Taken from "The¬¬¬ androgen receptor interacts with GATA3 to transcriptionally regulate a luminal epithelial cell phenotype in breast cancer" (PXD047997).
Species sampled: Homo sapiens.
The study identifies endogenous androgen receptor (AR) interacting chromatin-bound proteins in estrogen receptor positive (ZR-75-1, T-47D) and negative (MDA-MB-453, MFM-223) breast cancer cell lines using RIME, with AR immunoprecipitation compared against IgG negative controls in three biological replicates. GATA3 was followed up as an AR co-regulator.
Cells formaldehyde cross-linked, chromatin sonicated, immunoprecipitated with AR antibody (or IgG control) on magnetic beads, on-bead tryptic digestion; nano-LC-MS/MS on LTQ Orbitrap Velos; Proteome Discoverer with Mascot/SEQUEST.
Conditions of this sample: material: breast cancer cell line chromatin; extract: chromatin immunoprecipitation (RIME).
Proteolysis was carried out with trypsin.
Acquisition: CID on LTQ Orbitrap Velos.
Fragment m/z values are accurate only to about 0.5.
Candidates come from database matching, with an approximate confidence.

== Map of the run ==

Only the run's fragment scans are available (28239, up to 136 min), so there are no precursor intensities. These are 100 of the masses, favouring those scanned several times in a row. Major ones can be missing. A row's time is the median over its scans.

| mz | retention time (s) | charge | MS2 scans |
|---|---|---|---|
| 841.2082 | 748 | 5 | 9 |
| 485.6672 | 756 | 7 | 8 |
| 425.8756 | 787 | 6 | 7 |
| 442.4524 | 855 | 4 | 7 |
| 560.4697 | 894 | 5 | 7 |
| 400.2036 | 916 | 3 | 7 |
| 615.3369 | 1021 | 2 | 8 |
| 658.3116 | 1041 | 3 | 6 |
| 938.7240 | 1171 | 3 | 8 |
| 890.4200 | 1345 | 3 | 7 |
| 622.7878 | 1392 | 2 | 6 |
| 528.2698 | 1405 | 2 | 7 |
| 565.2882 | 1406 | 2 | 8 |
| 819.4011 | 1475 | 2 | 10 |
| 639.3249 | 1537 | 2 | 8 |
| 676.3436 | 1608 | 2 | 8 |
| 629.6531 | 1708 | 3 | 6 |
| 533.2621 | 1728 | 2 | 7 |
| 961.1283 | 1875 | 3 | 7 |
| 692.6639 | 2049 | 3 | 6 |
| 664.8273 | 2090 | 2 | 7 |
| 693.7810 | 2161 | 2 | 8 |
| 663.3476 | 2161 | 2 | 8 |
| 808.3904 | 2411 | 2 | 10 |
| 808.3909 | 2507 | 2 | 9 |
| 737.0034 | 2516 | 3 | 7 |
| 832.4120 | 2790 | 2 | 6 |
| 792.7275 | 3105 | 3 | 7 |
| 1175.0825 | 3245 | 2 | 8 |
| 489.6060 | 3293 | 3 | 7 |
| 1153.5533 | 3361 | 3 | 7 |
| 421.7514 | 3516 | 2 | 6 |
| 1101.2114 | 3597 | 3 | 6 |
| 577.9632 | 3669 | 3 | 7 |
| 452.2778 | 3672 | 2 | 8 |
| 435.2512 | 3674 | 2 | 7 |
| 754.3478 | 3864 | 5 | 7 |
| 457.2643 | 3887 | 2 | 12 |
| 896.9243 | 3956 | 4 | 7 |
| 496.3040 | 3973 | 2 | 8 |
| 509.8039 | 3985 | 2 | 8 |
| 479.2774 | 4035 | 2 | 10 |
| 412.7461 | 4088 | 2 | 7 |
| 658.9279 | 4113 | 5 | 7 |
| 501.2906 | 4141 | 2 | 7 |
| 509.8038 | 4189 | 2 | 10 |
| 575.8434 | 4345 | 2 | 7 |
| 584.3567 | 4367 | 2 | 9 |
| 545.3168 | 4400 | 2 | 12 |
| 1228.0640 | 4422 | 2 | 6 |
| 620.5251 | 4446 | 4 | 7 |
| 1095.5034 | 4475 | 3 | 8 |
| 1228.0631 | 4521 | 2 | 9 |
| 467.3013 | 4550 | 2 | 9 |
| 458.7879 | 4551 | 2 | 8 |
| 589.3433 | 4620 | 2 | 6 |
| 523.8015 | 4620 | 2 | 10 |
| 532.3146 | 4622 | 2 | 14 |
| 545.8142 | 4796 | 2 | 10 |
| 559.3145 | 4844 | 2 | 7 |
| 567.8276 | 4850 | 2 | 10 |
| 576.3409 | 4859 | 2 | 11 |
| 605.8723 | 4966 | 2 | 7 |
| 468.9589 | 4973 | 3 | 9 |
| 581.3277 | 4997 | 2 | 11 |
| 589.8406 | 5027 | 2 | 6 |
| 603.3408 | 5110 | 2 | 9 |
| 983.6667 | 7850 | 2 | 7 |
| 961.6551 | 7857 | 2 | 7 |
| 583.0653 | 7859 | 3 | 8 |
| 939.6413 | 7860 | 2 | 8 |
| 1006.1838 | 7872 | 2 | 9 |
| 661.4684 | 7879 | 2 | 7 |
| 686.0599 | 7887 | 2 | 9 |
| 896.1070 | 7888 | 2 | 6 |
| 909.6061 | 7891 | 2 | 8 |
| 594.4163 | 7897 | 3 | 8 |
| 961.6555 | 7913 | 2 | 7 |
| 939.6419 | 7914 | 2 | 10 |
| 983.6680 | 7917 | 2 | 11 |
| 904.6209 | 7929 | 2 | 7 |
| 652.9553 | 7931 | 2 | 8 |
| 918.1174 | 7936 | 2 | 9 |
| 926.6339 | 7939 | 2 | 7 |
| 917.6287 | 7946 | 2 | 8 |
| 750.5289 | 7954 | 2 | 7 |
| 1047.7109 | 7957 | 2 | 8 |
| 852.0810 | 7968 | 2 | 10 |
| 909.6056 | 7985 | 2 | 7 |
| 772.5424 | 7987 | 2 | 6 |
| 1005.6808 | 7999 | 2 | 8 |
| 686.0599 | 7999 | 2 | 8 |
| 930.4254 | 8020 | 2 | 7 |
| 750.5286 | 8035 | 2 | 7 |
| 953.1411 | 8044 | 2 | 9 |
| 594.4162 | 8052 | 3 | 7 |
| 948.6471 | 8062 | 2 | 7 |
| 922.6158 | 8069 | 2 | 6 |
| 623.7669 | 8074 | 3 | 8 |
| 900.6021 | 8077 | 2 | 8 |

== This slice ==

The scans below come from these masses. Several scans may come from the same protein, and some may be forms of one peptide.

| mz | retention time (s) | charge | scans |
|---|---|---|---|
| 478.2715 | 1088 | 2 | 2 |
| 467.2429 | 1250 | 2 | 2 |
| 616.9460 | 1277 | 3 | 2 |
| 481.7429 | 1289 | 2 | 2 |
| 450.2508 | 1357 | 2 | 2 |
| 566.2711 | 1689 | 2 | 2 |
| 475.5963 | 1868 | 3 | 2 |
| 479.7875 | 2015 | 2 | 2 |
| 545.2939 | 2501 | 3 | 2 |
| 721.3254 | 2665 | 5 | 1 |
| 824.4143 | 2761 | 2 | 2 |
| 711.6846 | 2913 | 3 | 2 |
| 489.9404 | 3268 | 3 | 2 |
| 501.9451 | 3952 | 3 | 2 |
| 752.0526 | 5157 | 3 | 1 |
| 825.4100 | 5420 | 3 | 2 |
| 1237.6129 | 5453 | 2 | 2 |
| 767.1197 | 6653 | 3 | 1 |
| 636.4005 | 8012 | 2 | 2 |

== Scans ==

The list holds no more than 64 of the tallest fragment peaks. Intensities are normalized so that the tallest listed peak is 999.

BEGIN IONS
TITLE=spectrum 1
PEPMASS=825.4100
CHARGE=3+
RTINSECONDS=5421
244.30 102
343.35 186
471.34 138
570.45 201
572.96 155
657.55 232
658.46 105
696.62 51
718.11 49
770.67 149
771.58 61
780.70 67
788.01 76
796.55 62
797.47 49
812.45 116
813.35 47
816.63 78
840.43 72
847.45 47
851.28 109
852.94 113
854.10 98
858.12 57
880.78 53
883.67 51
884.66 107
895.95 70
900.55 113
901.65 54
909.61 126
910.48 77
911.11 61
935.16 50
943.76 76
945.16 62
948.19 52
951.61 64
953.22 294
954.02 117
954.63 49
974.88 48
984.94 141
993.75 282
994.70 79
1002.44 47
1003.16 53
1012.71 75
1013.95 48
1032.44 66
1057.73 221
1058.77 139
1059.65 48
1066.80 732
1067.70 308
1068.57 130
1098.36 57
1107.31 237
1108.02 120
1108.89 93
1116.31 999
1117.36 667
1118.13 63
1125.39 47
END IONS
Annotated peaks:
1116.31 b20^2
1066.80 b19^2
953.22 b17^2
993.75 b18-18^2
1107.31 b20-18^2
657.55 y6
1057.73 b19-18^2
570.45 y5
343.35 y3
770.67 y7
471.34 y4
909.61 b16^2
852.94 b15^2
900.55 b16-18^2
851.28 y15-18^2
658.46 y6 iso1
244.30 y2
1012.71 y9
771.58 y7 iso1
696.62 b12^2
883.67 y8
Possible peptides:
  SHMVSVDFPEMMAEIISVQVPK, probability 99%
Source protein: Androgen receptor (AR, P10275)

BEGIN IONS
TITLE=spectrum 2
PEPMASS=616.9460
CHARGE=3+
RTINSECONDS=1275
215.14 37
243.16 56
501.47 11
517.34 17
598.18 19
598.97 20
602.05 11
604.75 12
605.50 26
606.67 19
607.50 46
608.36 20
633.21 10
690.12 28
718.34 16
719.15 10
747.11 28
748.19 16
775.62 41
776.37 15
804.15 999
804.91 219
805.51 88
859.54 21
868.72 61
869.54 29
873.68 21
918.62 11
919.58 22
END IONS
Annotated peaks:
804.15 y17^2
868.72 y18^2
243.16 b2
775.62 y16^2
215.14 a2
690.12 y13^2
747.11 y15^2
859.54 y18-18^2
Possible peptides:
  LEGGGGPAGGFEDEGEDKK, probability 90%
Source protein: ETS domain-containing transcription factor ERF (ERF, P50548)

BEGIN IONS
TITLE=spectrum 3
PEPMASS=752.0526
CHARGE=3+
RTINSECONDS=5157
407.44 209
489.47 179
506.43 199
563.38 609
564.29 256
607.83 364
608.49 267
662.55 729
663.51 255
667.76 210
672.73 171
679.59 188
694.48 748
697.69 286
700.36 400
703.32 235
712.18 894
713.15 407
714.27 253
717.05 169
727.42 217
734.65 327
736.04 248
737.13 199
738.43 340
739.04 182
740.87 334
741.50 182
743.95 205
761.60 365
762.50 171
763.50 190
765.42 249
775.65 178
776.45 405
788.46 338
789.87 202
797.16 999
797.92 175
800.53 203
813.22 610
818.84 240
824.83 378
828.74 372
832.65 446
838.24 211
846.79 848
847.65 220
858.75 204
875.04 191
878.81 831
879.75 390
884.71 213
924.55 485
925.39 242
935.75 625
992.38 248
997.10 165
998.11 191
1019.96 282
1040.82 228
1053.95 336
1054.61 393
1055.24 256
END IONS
Annotated peaks:
797.16 b16^2
712.18 b14^2
846.79 b17^2
662.55 y6
563.38 y5
924.55 b19^2
832.65 y8
1054.61 b21^2
761.60 y7
607.83 y12^2
738.43 b15-18^2
564.29 y5 iso1
663.51 y6 iso1
765.42 b8-18
407.44 y3
506.43 y4
998.11 b20^2
875.04 b18^2
672.73 y13^2
762.50 y7 iso1
Possible peptides:
  YGDFGTAAQQ(+0.98)PDGLAVVGVFLK, probability 50%
  YGDFGTAAQ(+0.98)QPDGLAVVGVFLK, probability 35%
  other, probability 15%
The site of the modification is ambiguous.
Source protein: Carbonic anhydrase 2 (CA2, P00921, Bos taurus), a common contaminant

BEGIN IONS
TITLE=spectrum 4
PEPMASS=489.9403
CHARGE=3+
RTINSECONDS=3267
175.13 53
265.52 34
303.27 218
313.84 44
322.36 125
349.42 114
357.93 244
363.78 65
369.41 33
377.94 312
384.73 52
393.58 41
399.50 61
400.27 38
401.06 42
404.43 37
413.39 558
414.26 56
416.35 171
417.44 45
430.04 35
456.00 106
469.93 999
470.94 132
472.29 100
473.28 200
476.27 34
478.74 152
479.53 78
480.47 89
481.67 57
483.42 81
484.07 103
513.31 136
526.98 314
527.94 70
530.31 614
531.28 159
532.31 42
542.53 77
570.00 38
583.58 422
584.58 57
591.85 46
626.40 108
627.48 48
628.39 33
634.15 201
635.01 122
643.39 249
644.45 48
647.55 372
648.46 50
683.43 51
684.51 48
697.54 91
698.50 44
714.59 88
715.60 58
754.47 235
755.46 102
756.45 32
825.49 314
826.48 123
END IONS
Annotated peaks:
469.93 b9^2
530.31 y5
583.58 b11^2
647.55 b13^2
377.94 b7^2
357.93 y7^2
754.47 b7
303.27 y3
531.28 y5 iso1
513.31 y5-17
484.07 precursor-18^3
755.46 b7 iso1
714.59 y7
175.13 y1
Possible peptides:
  SQRDPGILALNGAR, probability 75%
  other, probability 25%

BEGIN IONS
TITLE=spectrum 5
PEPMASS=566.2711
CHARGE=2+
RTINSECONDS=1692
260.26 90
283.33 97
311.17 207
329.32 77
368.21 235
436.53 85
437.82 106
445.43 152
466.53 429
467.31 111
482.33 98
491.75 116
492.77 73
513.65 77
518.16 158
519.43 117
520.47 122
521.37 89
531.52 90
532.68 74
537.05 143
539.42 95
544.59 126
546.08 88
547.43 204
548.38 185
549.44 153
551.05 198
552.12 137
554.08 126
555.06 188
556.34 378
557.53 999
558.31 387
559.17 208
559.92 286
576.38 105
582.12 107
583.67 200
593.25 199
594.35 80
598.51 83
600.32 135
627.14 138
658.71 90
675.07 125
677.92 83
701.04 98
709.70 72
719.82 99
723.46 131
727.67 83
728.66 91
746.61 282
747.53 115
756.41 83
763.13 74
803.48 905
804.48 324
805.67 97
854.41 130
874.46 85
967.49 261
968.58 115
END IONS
Annotated peaks:
557.53 precursor-18^2
803.48 y7
466.53 y9^2
804.48 y7 iso1
967.49 b10-18
368.21 b5-18
311.17 b4-18
854.41 b9-18
520.47 y4
968.58 b10-18 iso1
437.82 y8^2
260.26 y2
874.46 y8
329.32 b4
Possible peptides:
  EAGAGPEEMLK, probability 99%
Source protein: B-cell CLL/lymphoma 9 protein (BCL9, O00512)

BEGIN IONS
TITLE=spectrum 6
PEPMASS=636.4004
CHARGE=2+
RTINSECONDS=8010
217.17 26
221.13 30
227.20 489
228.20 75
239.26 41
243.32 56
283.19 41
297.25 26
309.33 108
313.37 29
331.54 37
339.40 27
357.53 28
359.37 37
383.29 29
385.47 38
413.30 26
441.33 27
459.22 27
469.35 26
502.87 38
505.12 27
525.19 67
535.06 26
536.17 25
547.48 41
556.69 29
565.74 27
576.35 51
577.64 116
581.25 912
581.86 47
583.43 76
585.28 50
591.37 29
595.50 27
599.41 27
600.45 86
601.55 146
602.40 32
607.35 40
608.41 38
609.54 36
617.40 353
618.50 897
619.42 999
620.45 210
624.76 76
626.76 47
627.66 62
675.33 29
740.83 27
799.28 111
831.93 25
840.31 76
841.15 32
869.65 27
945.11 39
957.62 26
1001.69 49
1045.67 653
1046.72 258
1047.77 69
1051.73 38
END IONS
Annotated peaks: nothing assigned
Possible peptides: none found

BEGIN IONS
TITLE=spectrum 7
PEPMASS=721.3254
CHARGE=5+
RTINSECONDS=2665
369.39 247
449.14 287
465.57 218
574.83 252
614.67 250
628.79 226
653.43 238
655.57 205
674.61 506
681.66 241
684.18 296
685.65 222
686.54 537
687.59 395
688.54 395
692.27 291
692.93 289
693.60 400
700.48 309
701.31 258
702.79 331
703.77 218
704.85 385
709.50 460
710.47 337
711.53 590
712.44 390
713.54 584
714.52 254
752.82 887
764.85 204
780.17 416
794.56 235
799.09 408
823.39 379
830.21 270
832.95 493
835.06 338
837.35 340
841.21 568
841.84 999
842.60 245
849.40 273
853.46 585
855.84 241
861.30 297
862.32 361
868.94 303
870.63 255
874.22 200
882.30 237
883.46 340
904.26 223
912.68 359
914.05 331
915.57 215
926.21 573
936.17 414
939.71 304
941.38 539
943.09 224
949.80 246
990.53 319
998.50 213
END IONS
Annotated peaks: nothing assigned
Possible peptides: no confident match

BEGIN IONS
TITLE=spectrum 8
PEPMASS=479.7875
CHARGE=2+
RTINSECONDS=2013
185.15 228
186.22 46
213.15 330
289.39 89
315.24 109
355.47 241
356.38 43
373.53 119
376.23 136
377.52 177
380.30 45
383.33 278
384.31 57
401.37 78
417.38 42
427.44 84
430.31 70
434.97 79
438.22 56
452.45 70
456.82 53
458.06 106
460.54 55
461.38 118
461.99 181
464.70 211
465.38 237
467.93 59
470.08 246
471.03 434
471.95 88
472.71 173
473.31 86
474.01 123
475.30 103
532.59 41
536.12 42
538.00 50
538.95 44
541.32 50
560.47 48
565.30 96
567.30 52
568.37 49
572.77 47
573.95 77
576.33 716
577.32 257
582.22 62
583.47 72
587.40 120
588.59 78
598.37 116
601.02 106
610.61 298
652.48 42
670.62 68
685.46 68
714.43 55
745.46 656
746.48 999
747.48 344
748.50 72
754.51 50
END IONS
Annotated peaks:
746.48 y8
576.33 y6
471.03 precursor-18^2
747.48 y8 iso1
213.15 b2
383.33 b4
577.32 y6 iso1
185.15 a2
376.23 y4
475.30 y5
583.47 b6
430.31 y9^2
384.31 b4 iso1
652.48 b7-18
Possible peptides:
  VLGITVSGGR, probability 99%
Source protein: Mitogen-activated protein kinase-binding protein 1 (MAPKBP1, O60336)

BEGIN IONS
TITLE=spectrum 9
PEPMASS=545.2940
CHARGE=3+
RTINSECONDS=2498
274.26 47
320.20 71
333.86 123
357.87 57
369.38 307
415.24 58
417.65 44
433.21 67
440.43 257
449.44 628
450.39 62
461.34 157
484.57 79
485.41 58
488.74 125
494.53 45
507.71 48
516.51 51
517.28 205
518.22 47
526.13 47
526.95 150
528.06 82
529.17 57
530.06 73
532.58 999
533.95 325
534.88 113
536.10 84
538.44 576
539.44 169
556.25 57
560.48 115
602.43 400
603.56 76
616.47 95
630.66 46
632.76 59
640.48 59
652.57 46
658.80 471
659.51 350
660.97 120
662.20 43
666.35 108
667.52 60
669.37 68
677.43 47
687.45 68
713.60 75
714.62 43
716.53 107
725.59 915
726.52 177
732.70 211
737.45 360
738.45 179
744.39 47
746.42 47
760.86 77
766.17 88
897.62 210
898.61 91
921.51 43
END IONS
Annotated peaks:
449.44 y9^2
538.44 b5 or b11^2
737.45 b7
369.38 b7^2
440.43 y9-18^2
897.62 y9
738.45 b7 iso1
461.34 b9^2
333.86 b6^2
666.35 b6
616.47 y6
898.61 y9 iso1
713.60 y7
320.20 b3-18
667.52 b6 iso1
630.66 b13^2
714.62 y7 iso1
921.51 b9
Possible peptides:
  HEASLQAPSPGALLSR, probability 99%
Source protein: Mitogen-activated protein kinase-binding protein 1 (MAPKBP1, O60336)

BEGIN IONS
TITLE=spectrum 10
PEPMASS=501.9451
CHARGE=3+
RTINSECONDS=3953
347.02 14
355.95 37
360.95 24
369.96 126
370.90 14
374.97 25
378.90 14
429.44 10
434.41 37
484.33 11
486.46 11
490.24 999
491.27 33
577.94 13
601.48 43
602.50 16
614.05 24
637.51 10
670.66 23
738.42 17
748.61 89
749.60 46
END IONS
Annotated peaks:
490.24 b4-18 or y8-18^2
369.96 b6-18^2
748.61 y6
749.60 y6 iso1
601.48 y5
374.97 y6^2
614.05 b10-18^2
670.66 b11-18^2
602.50 y5 iso1
Possible peptides:
  ELHQFTFDLLIK, probability 90%
Source protein: Androgen receptor (AR, P10275)

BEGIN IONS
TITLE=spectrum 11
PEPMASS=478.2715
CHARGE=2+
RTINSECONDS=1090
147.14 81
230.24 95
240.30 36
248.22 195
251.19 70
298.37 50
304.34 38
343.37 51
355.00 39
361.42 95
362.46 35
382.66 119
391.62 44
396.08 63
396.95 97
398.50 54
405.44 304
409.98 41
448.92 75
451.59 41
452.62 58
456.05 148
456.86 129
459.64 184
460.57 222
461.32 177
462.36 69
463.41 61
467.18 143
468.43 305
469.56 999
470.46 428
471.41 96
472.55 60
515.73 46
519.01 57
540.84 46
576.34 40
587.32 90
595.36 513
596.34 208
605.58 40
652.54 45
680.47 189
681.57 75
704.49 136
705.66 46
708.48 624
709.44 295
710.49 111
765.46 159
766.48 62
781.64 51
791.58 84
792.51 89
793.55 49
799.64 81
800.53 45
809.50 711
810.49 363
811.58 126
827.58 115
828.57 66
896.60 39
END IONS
Annotated peaks:
469.56 precursor-18^2
809.50 b6
708.48 b5
595.36 b4
810.49 b6 iso1
405.44 b6^2
709.44 b5 iso1
596.34 b4 iso1
248.22 y2
680.47 a5
467.18 b3
230.24 y2-18
361.42 y3
792.51 b6-17
147.14 y1
343.37 y3-18
793.55 b6-17 iso1
652.54 y5
304.34 b2
Possible peptides:
  RFYQLTK, probability 99%
Source protein: Androgen receptor (AR, P10275) (or a close relative)

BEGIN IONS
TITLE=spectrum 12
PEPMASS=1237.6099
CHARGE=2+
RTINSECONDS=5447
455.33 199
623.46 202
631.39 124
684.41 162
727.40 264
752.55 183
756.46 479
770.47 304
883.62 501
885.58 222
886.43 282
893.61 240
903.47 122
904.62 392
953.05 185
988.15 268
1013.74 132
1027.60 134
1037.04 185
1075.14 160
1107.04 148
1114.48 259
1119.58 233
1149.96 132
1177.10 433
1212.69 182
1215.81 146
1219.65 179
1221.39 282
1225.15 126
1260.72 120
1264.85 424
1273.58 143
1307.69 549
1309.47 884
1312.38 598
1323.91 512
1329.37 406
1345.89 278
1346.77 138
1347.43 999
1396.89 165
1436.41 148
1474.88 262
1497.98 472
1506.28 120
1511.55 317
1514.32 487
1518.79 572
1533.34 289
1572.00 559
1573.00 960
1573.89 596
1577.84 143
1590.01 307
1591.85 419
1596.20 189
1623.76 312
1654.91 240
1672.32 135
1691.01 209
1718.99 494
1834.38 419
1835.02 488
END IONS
Same neutral mass as scan 1, at another charge and at about the same time. Recurring here: scan 1's b17^2, y7 and y8.
Annotated peaks:
1572.00 y14
883.62 y8
1718.99 y15
756.46 b7
1591.85 b14
770.47 y7
1345.89 y12
1474.88 y13
885.58 b8-18
623.46 b6-18
455.33 b4
953.05 b17^2
752.55 y7-18
1346.77 y12 iso1
903.47 b8
1260.72 b11
Possible peptides:
  SHMVSVDFPEMMAEIISVQVPK, probability 90%
Source protein: Androgen receptor (AR, P10275)

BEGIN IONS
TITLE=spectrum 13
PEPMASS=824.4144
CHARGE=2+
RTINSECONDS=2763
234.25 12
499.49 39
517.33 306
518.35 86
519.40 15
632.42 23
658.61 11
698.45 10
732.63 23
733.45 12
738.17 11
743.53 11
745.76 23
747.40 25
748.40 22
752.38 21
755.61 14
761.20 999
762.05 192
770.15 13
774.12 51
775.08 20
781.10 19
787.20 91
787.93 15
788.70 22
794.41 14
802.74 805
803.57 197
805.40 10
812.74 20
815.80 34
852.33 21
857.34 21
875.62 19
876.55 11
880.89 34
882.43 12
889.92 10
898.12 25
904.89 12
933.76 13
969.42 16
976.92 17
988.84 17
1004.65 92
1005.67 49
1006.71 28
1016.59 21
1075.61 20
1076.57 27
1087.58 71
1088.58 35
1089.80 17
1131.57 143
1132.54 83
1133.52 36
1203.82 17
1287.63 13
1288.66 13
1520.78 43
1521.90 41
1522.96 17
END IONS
Annotated peaks:
517.33 b5
1131.57 y11
518.35 b5 iso1
1132.54 y11 iso1
1087.58 b11
1088.58 b11 iso1
747.40 y7
632.42 b6
1016.59 y10
Possible peptides:
  FAGLQDLGVAN(+0.98)GEDLK, probability 30%
  other, probability 70%
Source protein: Negative elongation factor B (NELFB, Q8WX92), if the peptide is right

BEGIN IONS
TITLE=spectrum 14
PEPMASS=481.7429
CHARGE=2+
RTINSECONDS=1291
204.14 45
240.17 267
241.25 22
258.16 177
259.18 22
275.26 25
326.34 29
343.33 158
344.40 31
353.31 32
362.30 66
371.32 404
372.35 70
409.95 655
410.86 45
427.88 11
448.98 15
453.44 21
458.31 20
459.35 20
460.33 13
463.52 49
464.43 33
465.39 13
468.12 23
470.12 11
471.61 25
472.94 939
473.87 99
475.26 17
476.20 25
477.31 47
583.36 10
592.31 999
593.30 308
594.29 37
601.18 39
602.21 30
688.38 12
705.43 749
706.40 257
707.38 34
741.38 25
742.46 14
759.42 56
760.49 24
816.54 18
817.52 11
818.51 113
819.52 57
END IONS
Annotated peaks:
592.31 y6
472.94 precursor-18^2
705.43 y7
409.95 y8^2
371.32 b4
593.30 y6 iso1
240.17 b3-18
706.40 y7 iso1
258.16 b3
343.33 a4
818.51 y8
372.35 b4 iso1
362.30 y4
819.52 y8 iso1
759.42 b8
477.31 y5
204.14 y2
353.31 b4-18
275.26 y3
741.38 b8-18
760.49 b8 iso1
453.44 y9^2
458.31 a5
742.46 b8-18 iso1
583.36 b6-18
Possible peptides:
  GSLLDDSAGK, probability 99%
Source protein: Androgen receptor (AR, P10275)

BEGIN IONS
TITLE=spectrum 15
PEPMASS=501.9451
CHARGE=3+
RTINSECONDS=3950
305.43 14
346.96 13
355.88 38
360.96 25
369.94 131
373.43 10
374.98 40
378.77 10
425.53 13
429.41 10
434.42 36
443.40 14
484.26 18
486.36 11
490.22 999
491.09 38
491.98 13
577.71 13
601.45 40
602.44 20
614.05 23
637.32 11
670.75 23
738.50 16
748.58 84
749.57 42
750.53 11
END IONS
The same precursor as scan 10 and at about the same time. The peaks in common include that scan's y5, y6 and y6^2.
Annotated peaks:
490.22 b4-18 or y8-18^2
369.94 b6-18^2
748.58 y6
749.57 y6 iso1
601.45 y5
374.98 y6^2
614.05 b10-18^2
602.44 y5 iso1
Possible peptides:
  ELHQFTFDLLIK, probability 90%
Source protein: Androgen receptor (AR, P10275)

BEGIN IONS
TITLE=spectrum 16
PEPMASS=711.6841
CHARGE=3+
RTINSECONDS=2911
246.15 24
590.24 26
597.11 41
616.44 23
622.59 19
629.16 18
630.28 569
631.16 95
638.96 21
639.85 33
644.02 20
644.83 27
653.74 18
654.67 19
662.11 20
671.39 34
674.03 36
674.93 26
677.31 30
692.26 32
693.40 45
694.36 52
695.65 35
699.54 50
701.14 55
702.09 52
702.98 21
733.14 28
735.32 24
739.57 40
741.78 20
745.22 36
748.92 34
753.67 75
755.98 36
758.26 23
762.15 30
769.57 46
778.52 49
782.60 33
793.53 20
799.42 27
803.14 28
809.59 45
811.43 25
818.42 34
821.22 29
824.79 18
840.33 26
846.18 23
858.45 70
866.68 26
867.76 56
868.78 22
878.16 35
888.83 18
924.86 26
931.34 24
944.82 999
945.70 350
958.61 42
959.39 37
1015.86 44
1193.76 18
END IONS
Annotated peaks:
818.42 b16^2
Possible peptides:
  AEAQQVEALPGPSLDQ(+0.98)WHR, probability 50%
  other, probability 50%
Source protein: ADP-ribosylation factor-like protein 6-interacting protein 4 (ARL6IP4, Q66PJ3), if the peptide is right

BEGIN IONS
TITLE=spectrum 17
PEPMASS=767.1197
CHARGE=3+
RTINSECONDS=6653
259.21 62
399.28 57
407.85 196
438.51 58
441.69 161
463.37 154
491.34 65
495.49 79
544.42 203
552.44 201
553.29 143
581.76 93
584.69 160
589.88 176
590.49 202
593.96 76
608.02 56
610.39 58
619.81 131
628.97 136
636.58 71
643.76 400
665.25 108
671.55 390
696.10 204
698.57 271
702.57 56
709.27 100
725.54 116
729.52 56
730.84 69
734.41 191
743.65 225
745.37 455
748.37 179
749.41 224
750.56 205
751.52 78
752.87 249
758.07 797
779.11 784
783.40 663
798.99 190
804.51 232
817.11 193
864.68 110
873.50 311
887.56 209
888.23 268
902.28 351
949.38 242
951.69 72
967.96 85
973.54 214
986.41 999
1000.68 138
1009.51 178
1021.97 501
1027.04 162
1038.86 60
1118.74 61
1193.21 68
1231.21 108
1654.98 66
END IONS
Annotated peaks: nothing assigned
Possible peptides: unassigned

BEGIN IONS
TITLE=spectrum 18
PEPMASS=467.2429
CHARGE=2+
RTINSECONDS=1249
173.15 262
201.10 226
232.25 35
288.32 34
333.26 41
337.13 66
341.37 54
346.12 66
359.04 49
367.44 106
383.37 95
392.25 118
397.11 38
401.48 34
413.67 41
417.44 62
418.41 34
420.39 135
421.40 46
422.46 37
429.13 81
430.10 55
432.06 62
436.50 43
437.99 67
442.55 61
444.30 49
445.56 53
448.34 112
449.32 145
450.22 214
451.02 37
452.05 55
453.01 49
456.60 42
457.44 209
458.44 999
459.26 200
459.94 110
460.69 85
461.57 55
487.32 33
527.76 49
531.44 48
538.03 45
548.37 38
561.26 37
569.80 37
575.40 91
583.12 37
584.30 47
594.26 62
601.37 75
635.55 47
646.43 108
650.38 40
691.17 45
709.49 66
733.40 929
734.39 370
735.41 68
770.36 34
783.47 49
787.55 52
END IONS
Annotated peaks:
458.44 precursor-18^2
733.40 y5
734.39 y5 iso1
173.15 a2
201.10 b2
448.34 y3
367.44 y5^2
601.37 b5
787.55 b6
584.30 b5-17
333.26 y2
770.36 b6-17
Possible peptides:
  SLERN(+0.98)WK, probability 55%
  AKTHYDAK, probability 15%
  other, probability 30%
The fragments do not clearly separate these candidates.
Source protein: Aspartyl/asparaginyl beta-hydroxylase (ASPH, Q12797), if the peptide is right

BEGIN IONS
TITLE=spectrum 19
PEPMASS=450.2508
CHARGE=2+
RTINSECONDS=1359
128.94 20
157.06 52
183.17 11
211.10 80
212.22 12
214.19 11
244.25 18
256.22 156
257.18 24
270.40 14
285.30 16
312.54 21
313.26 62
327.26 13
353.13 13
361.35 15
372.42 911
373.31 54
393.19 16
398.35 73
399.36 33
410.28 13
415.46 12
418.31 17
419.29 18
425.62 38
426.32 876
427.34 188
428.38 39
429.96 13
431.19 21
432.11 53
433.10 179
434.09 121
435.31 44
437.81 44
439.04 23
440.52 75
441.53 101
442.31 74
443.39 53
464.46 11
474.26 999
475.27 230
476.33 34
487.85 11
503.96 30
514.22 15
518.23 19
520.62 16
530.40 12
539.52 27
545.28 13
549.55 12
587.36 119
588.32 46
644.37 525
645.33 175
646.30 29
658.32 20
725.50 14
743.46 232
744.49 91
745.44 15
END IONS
Annotated peaks:
474.26 y4
372.42 y7^2
426.32 b4
743.46 y7
475.27 y4 iso1
427.34 b4 iso1
441.53 precursor-18^2
744.49 y7 iso1
398.35 a4
539.52 b5
Possible peptides:
  RPGDLN(+0.98)VK, probability 65%
  other, probability 35%
Source protein: SWI/SNF-related matrix-associated actin-dependent regulator of chromatin subfamily D member 2 (SMARCD2, Q92925), if the peptide is right

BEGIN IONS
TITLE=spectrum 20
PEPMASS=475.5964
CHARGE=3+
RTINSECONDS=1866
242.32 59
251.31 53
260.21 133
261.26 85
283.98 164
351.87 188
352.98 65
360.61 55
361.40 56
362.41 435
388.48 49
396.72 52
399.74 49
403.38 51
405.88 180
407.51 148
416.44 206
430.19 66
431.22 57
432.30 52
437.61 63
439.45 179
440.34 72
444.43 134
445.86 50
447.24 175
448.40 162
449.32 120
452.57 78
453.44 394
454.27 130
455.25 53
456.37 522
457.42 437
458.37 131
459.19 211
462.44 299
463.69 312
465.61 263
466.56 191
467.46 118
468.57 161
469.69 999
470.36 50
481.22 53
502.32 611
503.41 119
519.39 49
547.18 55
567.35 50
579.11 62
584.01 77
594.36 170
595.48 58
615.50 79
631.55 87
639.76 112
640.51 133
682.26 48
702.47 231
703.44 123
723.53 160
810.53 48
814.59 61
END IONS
Annotated peaks:
469.69 precursor-18^3
502.32 y4
362.41 b6^2
453.44 b8-18^2
462.44 b8^2
702.47 y6
416.44 y7^2
351.87 y6^2
405.88 b7^2
594.36 b5
723.53 b6
260.21 y2
703.44 y6 iso1
503.41 y4 iso1
639.76 b11^2
615.50 y5
595.48 b5 iso1
251.31 b2
481.22 b4
519.39 b9^2
388.48 y3
810.53 b7
Possible peptides:
  IHETIESINQLK, probability 99%
Source protein: SWI/SNF-related matrix-associated actin-dependent regulator of chromatin subfamily D member 2 (SMARCD2, Q92925) (or a close relative)

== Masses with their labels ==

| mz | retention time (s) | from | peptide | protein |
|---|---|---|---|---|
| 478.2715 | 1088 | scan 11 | RFYQLTK | AR (or a close relative) |
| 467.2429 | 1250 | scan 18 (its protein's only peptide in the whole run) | SLERN(+0.98)WK (uncertain) | ASPH, if the peptide is right (rests on one peptide) |
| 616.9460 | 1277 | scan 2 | LEGGGGPAGGFEDEGEDKK | ERF |
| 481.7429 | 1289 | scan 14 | GSLLDDSAGK | AR |
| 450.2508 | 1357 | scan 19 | RPGDLN(+0.98)VK (uncertain) | SMARCD2, if the peptide is right |
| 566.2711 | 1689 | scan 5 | EAGAGPEEMLK | BCL9 |
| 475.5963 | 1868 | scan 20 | IHETIESINQLK | SMARCD2 (or a close relative) |
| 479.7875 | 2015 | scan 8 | VLGITVSGGR | MAPKBP1 |
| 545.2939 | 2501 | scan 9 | HEASLQAPSPGALLSR | MAPKBP1 |
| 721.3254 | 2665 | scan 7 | not assigned | - |
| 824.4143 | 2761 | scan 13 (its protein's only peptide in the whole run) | FAGLQDLGVAN(+0.98)GEDLK (only a guess) | NELFB, if the peptide is right (rests on one peptide) |
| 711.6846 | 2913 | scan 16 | AEAQQVEALPGPSLDQ(+0.98)WHR (only a guess) | ARL6IP4, if the peptide is right |
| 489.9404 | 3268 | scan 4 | SQRDPGILALNGAR (uncertain) | - |
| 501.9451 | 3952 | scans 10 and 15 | ELHQFTFDLLIK | AR |
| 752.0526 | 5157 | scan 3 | YGDFGTAAQQ(+0.98)PDGLAVVGVFLK (site uncertain) | CA2 of Bos taurus, a contaminant |
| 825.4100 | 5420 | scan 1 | SHMVSVDFPEMMAEIISVQVPK | AR |
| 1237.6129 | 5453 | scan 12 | SHMVSVDFPEMMAEIISVQVPK | AR |
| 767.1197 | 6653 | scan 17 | not assigned | - |
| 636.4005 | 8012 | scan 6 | not assigned | - |

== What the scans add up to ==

- Scans 1, 10, 11, 12, 14 and 15: 4 peptides of Androgen receptor (AR, P10275). These scans cover residues 292-301, 856-862 and 873-906 of its 920 residues. 1 of the peptides could also come from a close relative.
- Scans 8 and 9: 2 peptides of Mitogen-activated protein kinase-binding protein 1 (MAPKBP1, O60336). These scans cover residues 44-53 and 1208-1223 of its 1514 residues.